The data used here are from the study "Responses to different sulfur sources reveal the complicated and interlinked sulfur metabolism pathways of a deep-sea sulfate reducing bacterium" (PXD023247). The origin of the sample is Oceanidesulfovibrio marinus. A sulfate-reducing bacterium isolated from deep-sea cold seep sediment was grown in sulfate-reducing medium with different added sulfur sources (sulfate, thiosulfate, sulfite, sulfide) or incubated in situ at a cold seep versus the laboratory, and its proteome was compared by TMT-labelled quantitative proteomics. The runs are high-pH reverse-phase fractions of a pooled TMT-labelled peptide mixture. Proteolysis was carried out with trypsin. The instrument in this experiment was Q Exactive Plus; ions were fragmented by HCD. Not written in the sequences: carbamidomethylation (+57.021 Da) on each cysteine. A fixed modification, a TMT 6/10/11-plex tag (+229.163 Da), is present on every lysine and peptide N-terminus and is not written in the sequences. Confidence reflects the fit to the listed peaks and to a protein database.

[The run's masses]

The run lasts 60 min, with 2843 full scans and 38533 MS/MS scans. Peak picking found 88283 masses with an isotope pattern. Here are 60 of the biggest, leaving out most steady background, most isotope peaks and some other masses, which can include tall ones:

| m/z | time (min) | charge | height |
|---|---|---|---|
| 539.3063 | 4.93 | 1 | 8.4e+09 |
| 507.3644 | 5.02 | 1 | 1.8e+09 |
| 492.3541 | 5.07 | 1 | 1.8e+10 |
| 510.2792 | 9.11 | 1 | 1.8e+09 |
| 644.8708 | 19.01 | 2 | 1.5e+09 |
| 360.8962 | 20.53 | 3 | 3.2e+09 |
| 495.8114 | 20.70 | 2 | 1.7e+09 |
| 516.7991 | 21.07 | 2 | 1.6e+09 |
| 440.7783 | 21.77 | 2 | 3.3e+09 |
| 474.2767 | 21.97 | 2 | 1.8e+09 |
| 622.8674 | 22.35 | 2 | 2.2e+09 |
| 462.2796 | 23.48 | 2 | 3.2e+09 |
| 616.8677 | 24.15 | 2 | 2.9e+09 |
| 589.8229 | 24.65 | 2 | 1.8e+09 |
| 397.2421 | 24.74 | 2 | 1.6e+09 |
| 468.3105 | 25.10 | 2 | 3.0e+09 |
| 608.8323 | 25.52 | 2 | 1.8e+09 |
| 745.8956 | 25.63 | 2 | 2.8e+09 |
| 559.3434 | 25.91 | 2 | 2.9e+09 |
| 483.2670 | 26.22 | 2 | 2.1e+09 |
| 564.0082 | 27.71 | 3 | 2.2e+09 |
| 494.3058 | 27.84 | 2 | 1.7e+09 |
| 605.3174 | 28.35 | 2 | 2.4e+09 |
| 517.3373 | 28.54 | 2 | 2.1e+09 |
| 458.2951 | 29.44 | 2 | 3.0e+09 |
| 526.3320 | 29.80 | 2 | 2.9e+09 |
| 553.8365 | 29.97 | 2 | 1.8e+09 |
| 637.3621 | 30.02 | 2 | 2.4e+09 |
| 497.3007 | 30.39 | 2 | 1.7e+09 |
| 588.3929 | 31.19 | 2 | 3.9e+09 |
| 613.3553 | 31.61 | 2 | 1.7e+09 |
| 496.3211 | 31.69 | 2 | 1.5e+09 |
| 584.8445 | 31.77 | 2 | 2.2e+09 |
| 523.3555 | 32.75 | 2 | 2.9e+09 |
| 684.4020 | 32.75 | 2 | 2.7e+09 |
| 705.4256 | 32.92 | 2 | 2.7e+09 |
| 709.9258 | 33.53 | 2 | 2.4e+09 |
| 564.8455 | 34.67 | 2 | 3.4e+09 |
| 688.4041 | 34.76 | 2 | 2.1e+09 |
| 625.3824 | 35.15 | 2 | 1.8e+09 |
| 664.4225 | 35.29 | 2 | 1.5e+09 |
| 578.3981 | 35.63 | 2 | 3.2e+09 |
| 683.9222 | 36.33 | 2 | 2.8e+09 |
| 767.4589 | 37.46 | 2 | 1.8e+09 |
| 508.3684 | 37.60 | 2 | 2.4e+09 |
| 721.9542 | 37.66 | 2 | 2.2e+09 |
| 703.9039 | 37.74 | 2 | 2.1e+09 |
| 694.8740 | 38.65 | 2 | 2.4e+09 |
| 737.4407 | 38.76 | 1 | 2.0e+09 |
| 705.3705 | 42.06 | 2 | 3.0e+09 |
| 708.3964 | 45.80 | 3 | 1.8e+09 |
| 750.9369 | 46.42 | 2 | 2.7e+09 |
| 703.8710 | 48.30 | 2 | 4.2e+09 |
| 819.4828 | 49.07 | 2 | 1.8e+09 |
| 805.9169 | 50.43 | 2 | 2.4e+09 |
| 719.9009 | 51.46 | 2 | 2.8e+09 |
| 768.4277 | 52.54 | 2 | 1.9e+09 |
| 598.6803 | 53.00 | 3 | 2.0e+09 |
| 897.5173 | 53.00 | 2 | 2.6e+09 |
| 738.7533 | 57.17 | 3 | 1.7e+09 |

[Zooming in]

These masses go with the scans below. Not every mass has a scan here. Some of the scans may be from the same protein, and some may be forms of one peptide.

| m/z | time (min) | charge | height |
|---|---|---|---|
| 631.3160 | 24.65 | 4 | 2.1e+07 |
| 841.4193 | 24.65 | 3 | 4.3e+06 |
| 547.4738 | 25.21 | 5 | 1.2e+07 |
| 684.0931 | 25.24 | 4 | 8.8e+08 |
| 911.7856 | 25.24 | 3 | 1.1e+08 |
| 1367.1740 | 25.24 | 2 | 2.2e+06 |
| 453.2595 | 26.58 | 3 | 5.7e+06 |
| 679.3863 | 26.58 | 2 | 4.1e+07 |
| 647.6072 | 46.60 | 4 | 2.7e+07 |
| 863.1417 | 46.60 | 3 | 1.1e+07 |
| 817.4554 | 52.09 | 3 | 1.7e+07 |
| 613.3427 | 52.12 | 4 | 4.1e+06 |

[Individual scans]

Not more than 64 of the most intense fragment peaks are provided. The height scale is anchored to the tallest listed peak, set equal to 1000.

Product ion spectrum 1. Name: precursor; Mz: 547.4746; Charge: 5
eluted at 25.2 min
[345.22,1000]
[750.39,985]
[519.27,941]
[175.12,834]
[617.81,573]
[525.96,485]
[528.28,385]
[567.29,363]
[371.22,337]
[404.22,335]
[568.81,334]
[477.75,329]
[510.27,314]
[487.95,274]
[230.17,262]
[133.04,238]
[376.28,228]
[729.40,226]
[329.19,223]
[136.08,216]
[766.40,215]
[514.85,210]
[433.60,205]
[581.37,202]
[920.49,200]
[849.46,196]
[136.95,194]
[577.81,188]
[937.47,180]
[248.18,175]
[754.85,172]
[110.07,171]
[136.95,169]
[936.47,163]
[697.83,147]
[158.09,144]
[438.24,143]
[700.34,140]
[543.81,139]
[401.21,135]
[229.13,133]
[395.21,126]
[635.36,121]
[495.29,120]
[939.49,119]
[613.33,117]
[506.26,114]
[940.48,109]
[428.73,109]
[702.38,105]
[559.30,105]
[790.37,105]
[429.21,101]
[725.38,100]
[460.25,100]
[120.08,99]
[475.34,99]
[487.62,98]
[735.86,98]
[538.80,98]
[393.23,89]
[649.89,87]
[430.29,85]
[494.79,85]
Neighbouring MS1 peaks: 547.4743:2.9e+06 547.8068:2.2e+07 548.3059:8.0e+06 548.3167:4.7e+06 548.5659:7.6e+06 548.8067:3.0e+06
What each peak is:
  110.07 imm H
  120.08 imm F
  133.04 imm C(cam)
  136.08 imm Y
  158.09 y1-NH3
  175.12 y1
  230.17 whole tag
  371.22 y6++
  395.21 b5-H2O++
  401.21 y3
  404.22 b5++
  428.73 y7++
  477.75 b6++
  510.27 y8++
  519.27 b7-H2O++
  528.28 b7++
  567.29 y9++
  568.81 b8-H2O++
  577.81 b8++
  613.33 b9++
  617.81 y10++
  697.83 y11++
  754.85 y13++
  790.37 y14++
  937.47 b6-NH3
Putative IDs:
- NPHTQFTVAGGCTNYDALRPER [firm]
Probable second peptide in the scan: YLEDVAR, charge 2, m/z 547.81; its peaks: y3 345.22, y4 460.25, b3 635.36, b4 750.39, b5 849.46, b6 920.49

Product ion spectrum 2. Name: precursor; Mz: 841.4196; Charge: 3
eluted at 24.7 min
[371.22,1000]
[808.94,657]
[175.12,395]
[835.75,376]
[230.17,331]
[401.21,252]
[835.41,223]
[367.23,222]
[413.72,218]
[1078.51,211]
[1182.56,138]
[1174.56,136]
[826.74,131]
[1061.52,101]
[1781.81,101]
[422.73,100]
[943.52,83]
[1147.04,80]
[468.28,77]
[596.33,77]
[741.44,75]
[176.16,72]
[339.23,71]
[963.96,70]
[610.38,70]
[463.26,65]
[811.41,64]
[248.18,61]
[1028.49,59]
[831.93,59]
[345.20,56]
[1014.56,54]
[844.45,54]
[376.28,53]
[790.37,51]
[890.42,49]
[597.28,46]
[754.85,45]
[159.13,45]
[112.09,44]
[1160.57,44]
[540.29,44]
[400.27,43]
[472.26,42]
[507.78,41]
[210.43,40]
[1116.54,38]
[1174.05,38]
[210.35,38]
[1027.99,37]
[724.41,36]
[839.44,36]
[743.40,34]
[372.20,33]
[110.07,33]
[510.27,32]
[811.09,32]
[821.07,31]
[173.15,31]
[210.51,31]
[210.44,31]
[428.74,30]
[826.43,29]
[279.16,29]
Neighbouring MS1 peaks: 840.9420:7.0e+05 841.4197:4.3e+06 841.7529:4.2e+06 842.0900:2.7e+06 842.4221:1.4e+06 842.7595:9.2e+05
Against scan 1, this peptide measures about 211.10 Da lighter. The peaks in common include that scan's y1, y3, y6++, y7++, y8++, y13++ and y14++. Shifted by that mass, divided by the ion's charge: that scan's b6++ to 372.20 (b4++ here), b7++ to 422.73 (b5++ here), b8++ to 472.26 (b6++ here), b9++ to 507.78 (b7++ here).
What each peak is:
  110.07 imm H
  112.09 imm R-NH3
  175.12 y1
  230.17 whole tag
  279.16 y4++
  339.23 a1
  367.23 b1
  371.22 y6++
  372.20 b4++
  401.21 y3
  413.72 b5-H2O++
  422.73 b5++
  428.74 y7++
  463.26 b6-H2O++
  468.28 b2
  472.26 b6++
  507.78 b7++
  510.27 y8++
  540.29 y4-NH3
  596.33 b3
  724.41 y6-NH3
  741.44 y6
  743.40 b4
  754.85 y13++
  790.37 y14++
  835.41 p-H2O+++
  835.75 p-NH3+++
  839.44 y7-NH3
  844.45 b5
  890.42 y16++
  943.52 b6
  963.96 y17++
  1014.56 b7
  1027.99 y18++
  1028.49 y18++ isotope
  1061.52 b17++
  1078.51 y19++
  1116.54 y9-NH3
  1174.56 b19++
  1781.81 b14
Putative IDs:
- HTQFTVAGGCTNYDALRPER [firm]

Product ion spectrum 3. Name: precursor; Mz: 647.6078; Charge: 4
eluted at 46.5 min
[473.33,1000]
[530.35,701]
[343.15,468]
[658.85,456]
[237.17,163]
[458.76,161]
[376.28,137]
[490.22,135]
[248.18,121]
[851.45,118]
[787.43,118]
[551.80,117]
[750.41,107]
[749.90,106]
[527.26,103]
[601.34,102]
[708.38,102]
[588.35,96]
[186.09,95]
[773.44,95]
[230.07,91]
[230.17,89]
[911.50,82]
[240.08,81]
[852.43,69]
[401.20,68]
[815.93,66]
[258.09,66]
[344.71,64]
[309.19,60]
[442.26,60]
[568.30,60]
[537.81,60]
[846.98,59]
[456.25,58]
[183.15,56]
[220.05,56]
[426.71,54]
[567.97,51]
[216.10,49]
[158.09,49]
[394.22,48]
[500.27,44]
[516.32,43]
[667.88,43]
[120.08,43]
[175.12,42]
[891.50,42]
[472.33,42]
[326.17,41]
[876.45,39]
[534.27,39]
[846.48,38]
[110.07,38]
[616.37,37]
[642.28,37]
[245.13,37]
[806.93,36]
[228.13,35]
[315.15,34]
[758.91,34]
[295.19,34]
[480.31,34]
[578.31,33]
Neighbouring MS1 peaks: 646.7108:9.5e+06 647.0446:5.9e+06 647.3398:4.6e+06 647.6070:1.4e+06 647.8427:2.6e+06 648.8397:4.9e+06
What each peak is:
  110.07 imm H
  158.09 int. NA-CO
  186.09 int. NA
  216.10 int. TN
  228.13 int. LN
  230.17 whole tag
  237.17 y2++
  309.19 b3++
  344.71 b4++
  376.28 y1
  458.76 b6++
  473.33 y2
  480.31 b2
  551.80 b7++
  567.97 b13+++
  568.30 b13+++ isotope
  578.31 y9-NH3++
  588.35 y3
  601.34 b8++
  658.85 b9++
  708.38 b10++
  749.90 b11-H2O++
  750.41 b11-H2O++ isotope
  758.91 b11++
  773.44 y5
  806.93 b12-H2O++
  815.93 b12++
  851.45 b13++
Putative IDs:
- HLHALDWVDVTNALNADPK [firm]

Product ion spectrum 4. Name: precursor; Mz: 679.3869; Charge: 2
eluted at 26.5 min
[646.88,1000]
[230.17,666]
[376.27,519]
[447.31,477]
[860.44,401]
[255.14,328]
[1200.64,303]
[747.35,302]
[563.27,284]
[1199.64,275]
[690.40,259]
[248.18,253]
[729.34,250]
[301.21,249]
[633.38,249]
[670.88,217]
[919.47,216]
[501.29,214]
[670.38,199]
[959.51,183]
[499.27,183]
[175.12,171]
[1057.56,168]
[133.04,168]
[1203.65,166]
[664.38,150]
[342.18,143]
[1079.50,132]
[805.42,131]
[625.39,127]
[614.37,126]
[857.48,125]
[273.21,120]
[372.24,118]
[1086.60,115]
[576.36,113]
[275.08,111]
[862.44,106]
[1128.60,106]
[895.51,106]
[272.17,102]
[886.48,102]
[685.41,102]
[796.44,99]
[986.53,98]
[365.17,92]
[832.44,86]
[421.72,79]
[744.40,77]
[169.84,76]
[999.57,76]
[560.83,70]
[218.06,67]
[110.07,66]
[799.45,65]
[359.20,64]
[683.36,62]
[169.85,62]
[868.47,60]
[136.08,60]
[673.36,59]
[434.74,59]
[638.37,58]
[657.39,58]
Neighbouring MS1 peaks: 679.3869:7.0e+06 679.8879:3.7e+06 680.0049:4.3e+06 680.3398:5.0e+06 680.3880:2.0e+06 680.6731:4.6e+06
What each peak is:
  175.12 y1
  230.17 whole tag
  255.14 y2-NH3
  272.17 y2
  273.21 a1
  301.21 b1
  342.18 y3-NH3
  359.20 y3
  372.24 b2
  501.29 b3
  614.37 b4
  670.38 p-H2O++
  670.88 p-NH3++
  673.36 y6
  685.41 b5
  744.40 y7
  799.45 b6
  857.48 y8
  868.47 b7-H2O
  886.48 b7
  986.53 y9
  999.57 b8
  1057.56 y10
  1086.60 b9
Putative IDs:
- AAEIANSISPR [firm]

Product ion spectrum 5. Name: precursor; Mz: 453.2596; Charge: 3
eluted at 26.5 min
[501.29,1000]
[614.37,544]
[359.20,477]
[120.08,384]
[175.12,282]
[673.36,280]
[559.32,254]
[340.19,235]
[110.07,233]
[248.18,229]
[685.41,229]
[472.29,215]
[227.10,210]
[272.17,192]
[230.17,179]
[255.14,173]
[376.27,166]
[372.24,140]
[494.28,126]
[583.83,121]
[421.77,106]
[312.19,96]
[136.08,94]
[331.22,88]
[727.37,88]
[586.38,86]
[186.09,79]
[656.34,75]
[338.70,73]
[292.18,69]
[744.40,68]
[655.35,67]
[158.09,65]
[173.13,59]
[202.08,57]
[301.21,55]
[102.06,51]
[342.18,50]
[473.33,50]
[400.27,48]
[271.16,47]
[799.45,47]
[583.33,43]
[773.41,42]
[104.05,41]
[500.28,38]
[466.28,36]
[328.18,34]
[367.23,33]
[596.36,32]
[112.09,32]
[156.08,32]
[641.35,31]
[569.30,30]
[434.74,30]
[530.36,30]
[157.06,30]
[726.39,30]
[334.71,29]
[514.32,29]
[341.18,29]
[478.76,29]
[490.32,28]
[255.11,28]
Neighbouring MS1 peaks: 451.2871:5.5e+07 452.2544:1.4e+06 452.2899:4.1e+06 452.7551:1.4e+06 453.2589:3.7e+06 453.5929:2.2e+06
Same neutral mass as scan 4, at another charge and at about the same time. Shared peaks include scan 4's b4, b5, b6, y1, y2, y3, y6 and y7.
What each peak is:
  102.06 imm E
  112.09 imm R-NH3
  158.09 y1-NH3
  175.12 y1
  186.09 int. AN
  202.08 int. NS
  230.17 whole tag
  255.14 y2-NH3
  271.16 y5-H2O++
  272.17 y2
  301.21 b1
  328.18 y6-H2O++
  342.18 y3-NH3
  359.20 y3
  372.24 b2
  472.29 y4
  501.29 b3
  559.32 y5
  586.38 a4
  596.36 b4-H2O
  614.37 b4
  655.35 y6-H2O
  656.34 y6-NH3
  673.36 y6
  685.41 b5
  726.39 y7-H2O
  727.37 y7-NH3
  744.40 y7
  799.45 b6
Putative IDs:
- AAEIANSISPR [firm]

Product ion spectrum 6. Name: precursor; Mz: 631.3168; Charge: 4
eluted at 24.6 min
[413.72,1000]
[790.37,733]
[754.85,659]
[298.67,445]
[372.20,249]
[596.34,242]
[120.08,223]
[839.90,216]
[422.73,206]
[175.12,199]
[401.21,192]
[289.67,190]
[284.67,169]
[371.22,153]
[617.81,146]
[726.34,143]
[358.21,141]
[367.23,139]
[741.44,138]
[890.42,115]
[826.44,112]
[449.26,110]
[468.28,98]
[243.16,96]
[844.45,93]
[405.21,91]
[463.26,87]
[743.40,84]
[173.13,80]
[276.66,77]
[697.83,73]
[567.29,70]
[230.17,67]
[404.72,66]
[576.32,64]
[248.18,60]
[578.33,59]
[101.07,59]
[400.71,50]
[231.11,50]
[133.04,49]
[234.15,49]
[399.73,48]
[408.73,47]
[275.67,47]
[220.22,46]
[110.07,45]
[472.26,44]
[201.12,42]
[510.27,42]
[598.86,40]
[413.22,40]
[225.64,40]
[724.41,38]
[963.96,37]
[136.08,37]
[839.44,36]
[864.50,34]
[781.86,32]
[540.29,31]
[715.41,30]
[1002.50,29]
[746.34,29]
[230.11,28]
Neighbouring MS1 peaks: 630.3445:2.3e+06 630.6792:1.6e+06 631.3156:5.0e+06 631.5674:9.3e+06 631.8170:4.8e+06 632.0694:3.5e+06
The same neutral mass as scan 2, at another charge and at about the same time. Shared peaks include that scan's y3, y6, y6++, y8++, y13++, y14++, y16++ and y17++.
What each peak is:
  101.07 imm Q
  110.07 imm H
  120.08 imm F
  133.04 imm C(cam)
  136.08 imm Y
  173.13 int. TV-CO
  175.12 y1
  201.12 int. TV
  225.64 b2-H2O++
  230.11 int. TQ
  230.17 whole tag
  289.67 b3-H2O++
  298.67 b3++
  367.23 b1
  371.22 y6++
  372.20 b4++
  401.21 y3
  413.72 b5-H2O++
  422.73 b5++
  463.26 b6-H2O++
  468.28 b2
  472.26 b6++
  510.27 y8++
  540.29 y4-NH3
  567.29 y9++
  596.34 b3
  617.81 y10++
  697.83 y11++
  715.41 a4
  724.41 y6-NH3
  726.34 y12++
  741.44 y6
  743.40 b4
  746.34 y13-NH3++
  754.85 y13++
  781.86 y14-NH3++
  790.37 y14++
  826.44 b5-H2O
  839.44 y7-NH3
  839.90 y15++
  844.45 b5
  890.42 y16++
  963.96 y17++
  1002.50 y8-NH3
Putative IDs:
- HTQFTVAGGCTNYDALRPER [firm]

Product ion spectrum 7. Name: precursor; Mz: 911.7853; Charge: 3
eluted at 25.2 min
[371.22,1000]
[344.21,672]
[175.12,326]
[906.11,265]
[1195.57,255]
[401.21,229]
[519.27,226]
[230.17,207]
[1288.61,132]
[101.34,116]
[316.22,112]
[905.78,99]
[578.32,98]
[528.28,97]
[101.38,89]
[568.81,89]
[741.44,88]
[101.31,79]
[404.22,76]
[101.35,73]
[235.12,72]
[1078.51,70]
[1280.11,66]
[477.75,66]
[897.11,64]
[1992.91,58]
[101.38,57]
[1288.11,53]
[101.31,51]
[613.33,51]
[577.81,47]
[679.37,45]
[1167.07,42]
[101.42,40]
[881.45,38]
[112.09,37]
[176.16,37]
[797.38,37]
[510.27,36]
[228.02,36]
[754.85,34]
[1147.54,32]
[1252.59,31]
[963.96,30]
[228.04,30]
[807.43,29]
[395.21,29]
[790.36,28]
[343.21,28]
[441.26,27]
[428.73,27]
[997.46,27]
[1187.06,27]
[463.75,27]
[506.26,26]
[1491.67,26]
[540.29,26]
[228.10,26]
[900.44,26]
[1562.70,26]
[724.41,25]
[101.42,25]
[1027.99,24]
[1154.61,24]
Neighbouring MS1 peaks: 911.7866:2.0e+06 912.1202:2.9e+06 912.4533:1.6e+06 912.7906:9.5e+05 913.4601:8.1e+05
Same neutral mass as scan 1, in a different charge state and at about the same time. Shared peaks include that scan's b9++, y1, y3, y6++, y7++, y8++, y13++ and y14++.
What each peak is:
  112.09 imm R-NH3
  175.12 y1
  230.17 whole tag
  235.12 int. PH
  316.22 a1
  344.21 b1
  371.22 y6++
  395.21 b5-H2O++
  401.21 y3
  404.22 b5++
  428.73 y7++
  441.26 b2
  477.75 b6++
  510.27 y8++
  519.27 b7-H2O++
  528.28 b7++
  540.29 y4-NH3
  568.81 b8-H2O++
  577.81 b8++
  578.32 b3
  613.33 b9++
  679.37 b4
  724.41 y6-NH3
  741.44 y6
  754.85 y13++
  790.36 y14++
  797.38 y21+++
  807.43 b5
  905.78 p-H2O+++
  906.11 p-NH3+++
  963.96 y17++
  1027.99 y18++
  1078.51 y19++
  1154.61 b8
  1167.07 b19++
  1187.06 y21-NH3++
  1195.57 y21++
  1280.11 b21++
  1491.67 y13-NH3
  1562.70 y14-NH3
  1992.91 b16
Putative IDs:
- NPHTQFTVAGGCTNYDALRPER [firm]

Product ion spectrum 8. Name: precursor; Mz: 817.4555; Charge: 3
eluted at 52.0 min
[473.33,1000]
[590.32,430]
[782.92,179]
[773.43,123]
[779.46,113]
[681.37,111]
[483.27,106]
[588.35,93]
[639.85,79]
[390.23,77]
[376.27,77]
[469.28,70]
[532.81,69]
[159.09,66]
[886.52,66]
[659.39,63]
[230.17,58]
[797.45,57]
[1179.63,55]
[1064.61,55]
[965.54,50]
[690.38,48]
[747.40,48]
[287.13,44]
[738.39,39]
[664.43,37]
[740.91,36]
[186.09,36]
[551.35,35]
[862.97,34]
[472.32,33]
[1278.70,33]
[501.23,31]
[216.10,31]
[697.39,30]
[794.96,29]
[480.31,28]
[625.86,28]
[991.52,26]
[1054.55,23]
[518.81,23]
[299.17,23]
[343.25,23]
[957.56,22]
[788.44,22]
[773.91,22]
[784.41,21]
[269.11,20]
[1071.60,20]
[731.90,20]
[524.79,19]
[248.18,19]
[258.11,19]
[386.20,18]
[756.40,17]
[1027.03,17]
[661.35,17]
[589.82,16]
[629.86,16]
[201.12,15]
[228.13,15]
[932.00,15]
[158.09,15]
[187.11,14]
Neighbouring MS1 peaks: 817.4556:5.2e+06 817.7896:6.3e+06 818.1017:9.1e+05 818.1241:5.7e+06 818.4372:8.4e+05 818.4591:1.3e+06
Relative to scan 3, the neutral mass is about 137.06 Da lighter. Shared peaks include scan 3's y1, y2, y3 and y5. Moved by the same mass, divided by the ion's charge: scan 3's b2 to 343.25 (b1 here), b6++ to 390.23 (b5++ here), b7++ to 483.27 (b6++ here), b8++ to 532.81 (b7++ here), b9++ to 590.32 (b8++ here).
What each peak is:
  158.09 int. NA-CO
  159.09 imm W
  186.09 int. NA
  201.12 int. VT
  216.10 int. TN
  228.13 int. LN
  230.17 whole tag
  287.13 int. TNA
  299.17 int. NAL
  343.25 b1
  376.27 y1
  386.20 int. VTNA
  390.23 b5++
  473.33 y2
  480.31 b2
  483.27 b6++
  532.81 b7++
  551.35 b3
  588.35 y3
  590.32 b8++
  639.85 b9++
  659.39 y4
  664.43 b4
  681.37 b10-H2O++
  690.38 b10++
  738.39 b11-H2O++
  747.40 b11++
  756.40 y5-NH3
  773.43 y5
  773.91 b12-H2O++
  779.46 b5
  782.92 b12++
  886.52 y6
  932.00 b15++
  957.56 y7
  965.54 b6
  1054.55 y17++
  1064.61 b7
  1071.60 y8
  1179.63 b8
  1278.70 b9
Putative IDs:
- LHALDWVDVTNALNADPK [firm]

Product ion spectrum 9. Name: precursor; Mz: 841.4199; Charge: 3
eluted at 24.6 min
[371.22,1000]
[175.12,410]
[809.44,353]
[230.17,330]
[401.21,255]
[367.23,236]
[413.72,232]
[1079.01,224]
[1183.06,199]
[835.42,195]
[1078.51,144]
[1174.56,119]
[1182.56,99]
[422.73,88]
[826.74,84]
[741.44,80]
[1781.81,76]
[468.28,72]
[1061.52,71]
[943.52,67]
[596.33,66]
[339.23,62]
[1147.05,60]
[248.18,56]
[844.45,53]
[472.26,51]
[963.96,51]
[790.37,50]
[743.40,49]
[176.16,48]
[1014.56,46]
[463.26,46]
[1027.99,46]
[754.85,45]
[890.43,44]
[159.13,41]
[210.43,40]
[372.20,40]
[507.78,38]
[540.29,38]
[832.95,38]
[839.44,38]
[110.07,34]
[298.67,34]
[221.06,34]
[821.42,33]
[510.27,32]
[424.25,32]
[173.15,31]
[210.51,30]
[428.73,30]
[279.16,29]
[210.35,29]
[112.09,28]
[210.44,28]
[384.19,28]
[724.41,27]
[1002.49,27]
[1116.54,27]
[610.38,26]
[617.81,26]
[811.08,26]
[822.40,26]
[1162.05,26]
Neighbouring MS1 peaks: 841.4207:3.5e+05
The same neutral mass as scan 6, in a different charge state and at about the same time. The peaks in common include that scan's y6, y6++, y8++, y10++, y13++, y14++, y16++ and y17++.
What each peak is:
  110.07 imm H
  112.09 imm R-NH3
  175.12 y1
  230.17 whole tag
  279.16 y4++
  298.67 b3++
  339.23 a1
  367.23 b1
  371.22 y6++
  372.20 b4++
  384.19 y3-NH3
  401.21 y3
  413.72 b5-H2O++
  422.73 b5++
  428.73 y7++
  463.26 b6-H2O++
  468.28 b2
  472.26 b6++
  507.78 b7++
  510.27 y8++
  540.29 y4-NH3
  596.33 b3
  617.81 y10++
  724.41 y6-NH3
  741.44 y6
  743.40 b4
  754.85 y13++
  790.37 y14++
  835.42 p-H2O+++
  839.44 y7-NH3
  844.45 b5
  890.43 y16++
  943.52 b6
  963.96 y17++
  1002.49 y8-NH3
  1014.56 b7
  1027.99 y18++
  1061.52 b17++
  1078.51 y19++
  1079.01 y19++ isotope
  1116.54 y9-NH3
  1174.56 b19++
  1781.81 b14
Putative IDs:
- HTQFTVAGGCTNYDALRPER [firm]

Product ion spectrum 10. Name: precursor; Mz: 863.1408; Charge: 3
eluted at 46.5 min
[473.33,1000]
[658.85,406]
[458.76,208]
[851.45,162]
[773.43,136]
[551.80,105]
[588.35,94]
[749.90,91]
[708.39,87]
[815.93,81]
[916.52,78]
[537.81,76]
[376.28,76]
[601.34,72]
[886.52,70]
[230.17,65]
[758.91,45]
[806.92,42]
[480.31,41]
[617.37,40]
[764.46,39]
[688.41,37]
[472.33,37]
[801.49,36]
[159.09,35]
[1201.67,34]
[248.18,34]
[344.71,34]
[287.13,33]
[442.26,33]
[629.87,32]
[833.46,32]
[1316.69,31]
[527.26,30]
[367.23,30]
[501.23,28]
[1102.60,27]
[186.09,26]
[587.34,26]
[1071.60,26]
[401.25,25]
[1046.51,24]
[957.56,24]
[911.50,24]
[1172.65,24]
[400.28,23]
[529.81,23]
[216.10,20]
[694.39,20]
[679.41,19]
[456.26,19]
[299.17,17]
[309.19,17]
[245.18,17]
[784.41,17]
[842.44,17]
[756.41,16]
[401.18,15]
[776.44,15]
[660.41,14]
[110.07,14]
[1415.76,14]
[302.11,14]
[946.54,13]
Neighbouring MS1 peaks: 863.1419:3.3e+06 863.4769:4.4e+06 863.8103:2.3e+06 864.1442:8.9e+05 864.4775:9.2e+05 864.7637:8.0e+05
The same neutral mass as scan 3, at another charge and at about the same time. The peaks in common include scan 3's b10++, b11++, b12++, b13++, y1, y2, y3 and y5.
What each peak is:
  110.07 imm H
  159.09 imm W
  186.09 int. NA
  216.10 int. TN
  230.17 whole tag
  287.13 int. TNA
  299.17 int. NAL
  302.11 int. DW
  309.19 b3++
  344.71 b4++
  367.23 b1
  376.28 y1
  401.18 int. DWV
  401.25 b5++
  458.76 b6++
  473.33 y2
  480.31 b2
  551.80 b7++
  588.35 y3
  601.34 b8++
  617.37 b3
  658.85 b9++
  688.41 b4
  708.39 b10++
  749.90 b11-H2O++
  756.41 y5-NH3
  758.91 b11++
  773.43 y5
  801.49 b5
  806.92 b12-H2O++
  815.93 b12++
  842.44 b13-H2O++
  851.45 b13++
  886.52 y6
  916.52 b6
  957.56 y7
  1071.60 y8
  1102.60 b7
  1172.65 y9
  1201.67 b8
  1316.69 b9
  1415.76 b10
Putative IDs:
- HLHALDWVDVTNALNADPK [firm]

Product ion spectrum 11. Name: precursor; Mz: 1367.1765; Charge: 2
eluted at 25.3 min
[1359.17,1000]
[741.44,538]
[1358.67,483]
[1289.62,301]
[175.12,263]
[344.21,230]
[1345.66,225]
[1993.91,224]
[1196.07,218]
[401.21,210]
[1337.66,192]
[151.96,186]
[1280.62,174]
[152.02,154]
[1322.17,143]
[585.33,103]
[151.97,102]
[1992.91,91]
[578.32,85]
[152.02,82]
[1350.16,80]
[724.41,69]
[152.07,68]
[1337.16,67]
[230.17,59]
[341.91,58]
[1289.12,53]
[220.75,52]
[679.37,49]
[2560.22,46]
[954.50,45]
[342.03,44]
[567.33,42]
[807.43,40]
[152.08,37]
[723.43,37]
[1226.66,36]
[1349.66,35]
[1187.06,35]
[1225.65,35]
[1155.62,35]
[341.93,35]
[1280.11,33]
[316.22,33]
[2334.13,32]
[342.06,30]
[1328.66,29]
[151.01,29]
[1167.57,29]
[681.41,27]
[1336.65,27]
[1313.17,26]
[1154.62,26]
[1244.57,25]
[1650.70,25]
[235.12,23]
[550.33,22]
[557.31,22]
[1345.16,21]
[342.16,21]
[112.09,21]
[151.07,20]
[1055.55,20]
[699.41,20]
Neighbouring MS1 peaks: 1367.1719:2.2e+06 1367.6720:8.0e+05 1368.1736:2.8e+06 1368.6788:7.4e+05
The same neutral mass as scan 7, at another charge and at about the same time. Recurring here: scan 7's b4, b5, b8, b16, b21++, y1, y3 and y6.
What each peak is:
  112.09 imm R-NH3
  175.12 y1
  230.17 whole tag
  316.22 a1
  344.21 b1
  401.21 y3
  550.33 a3
  557.31 y4
  578.32 b3
  679.37 b4
  723.43 y6-H2O
  724.41 y6-NH3
  741.44 y6
  807.43 b5
  954.50 b6
  1055.55 b7
  1154.62 b8
  1155.62 b8 isotope
  1187.06 y21-NH3++
  1225.65 b9
  1226.66 b9 isotope
  1280.11 b21++
  1358.67 p-NH3++
  1359.17 p-NH3++ isotope
  1992.91 b16
Putative IDs:
- NPHTQFTVAGGCTNYDALRPER [firm]

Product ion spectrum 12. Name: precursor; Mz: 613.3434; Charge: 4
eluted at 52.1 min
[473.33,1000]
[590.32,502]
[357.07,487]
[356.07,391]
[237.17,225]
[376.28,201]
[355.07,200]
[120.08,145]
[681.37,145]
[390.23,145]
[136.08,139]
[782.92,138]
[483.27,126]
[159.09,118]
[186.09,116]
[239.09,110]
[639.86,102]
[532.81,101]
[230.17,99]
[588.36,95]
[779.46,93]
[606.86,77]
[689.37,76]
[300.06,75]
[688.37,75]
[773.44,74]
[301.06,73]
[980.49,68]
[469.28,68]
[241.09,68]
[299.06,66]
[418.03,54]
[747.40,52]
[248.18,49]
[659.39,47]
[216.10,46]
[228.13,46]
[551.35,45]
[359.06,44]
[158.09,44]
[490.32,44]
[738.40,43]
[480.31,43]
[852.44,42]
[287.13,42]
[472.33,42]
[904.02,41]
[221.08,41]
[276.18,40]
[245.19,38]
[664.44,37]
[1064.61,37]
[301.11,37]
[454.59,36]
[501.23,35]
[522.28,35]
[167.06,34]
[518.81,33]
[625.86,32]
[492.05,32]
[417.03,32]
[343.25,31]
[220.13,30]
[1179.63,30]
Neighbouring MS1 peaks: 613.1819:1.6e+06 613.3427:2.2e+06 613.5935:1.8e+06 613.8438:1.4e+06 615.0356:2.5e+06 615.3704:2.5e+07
The same neutral mass as scan 8, in a different charge state and at about the same time. Shared peaks include that scan's b9++, b11++, b12++, y1, y2, y3, y4 and y5.
What each peak is:
  158.09 int. NA-CO
  159.09 imm W
  186.09 int. NA
  216.10 int. TN
  228.13 int. LN
  230.17 whole tag
  237.17 y2++
  276.18 b3++
  287.13 int. TNA
  301.11 int. NAD
  343.25 b1
  376.28 y1
  390.23 b5++
  473.33 y2
  480.31 b2
  483.27 b6++
  532.81 b7++
  551.35 b3
  588.36 y3
  590.32 b8++
  639.86 b9++
  659.39 y4
  664.44 b4
  681.37 b10-H2O++
  738.40 b11-H2O++
  747.40 b11++
  773.44 y5
  779.46 b5
  782.92 b12++
  1064.61 b7
  1179.63 b8
Putative IDs:
- LHALDWVDVTNALNADPK [firm]

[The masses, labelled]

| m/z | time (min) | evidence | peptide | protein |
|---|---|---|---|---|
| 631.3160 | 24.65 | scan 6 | HTQFTVAGGCTNYDALRPER | Periplasmic [NiFe] hydrogenase large subunit (A0A6P1ZIP9) |
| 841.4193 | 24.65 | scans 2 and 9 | HTQFTVAGGCTNYDALRPER | Periplasmic [NiFe] hydrogenase large subunit (A0A6P1ZIP9) |
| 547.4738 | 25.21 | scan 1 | NPHTQFTVAGGCTNYDALRPER | Periplasmic [NiFe] hydrogenase large subunit (A0A6P1ZIP9) |
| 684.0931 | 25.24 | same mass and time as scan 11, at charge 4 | NPHTQFTVAGGCTNYDALRPER | Periplasmic [NiFe] hydrogenase large subunit (A0A6P1ZIP9) |
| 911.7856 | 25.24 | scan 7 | NPHTQFTVAGGCTNYDALRPER | Periplasmic [NiFe] hydrogenase large subunit (A0A6P1ZIP9) |
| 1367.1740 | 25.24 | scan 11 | NPHTQFTVAGGCTNYDALRPER | Periplasmic [NiFe] hydrogenase large subunit (A0A6P1ZIP9) |
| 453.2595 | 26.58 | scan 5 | AAEIANSISPR | Periplasmic [NiFe] hydrogenase large subunit (A0A6P1ZIP9) |
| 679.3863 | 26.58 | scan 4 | AAEIANSISPR | Periplasmic [NiFe] hydrogenase large subunit (A0A6P1ZIP9) |
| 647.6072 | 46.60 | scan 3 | HLHALDWVDVTNALNADPK | Periplasmic [NiFe] hydrogenase large subunit (A0A6P1ZIP9) |
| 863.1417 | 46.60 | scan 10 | HLHALDWVDVTNALNADPK | Periplasmic [NiFe] hydrogenase large subunit (A0A6P1ZIP9) |
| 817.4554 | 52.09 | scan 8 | LHALDWVDVTNALNADPK | Periplasmic [NiFe] hydrogenase large subunit (A0A6P1ZIP9) |
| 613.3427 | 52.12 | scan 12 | LHALDWVDVTNALNADPK | Periplasmic [NiFe] hydrogenase large subunit (A0A6P1ZIP9) |

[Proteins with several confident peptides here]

- Scans 1, 2, 3, 4, 5, 6, 7, 8, 9, 10, 11 and 12: 5 peptides of Periplasmic [NiFe] hydrogenase large subunit (DQK91_07035, A0A6P1ZIP9). These scans cover residues 117-135, 137-147 and 220-241 of its 554 residues.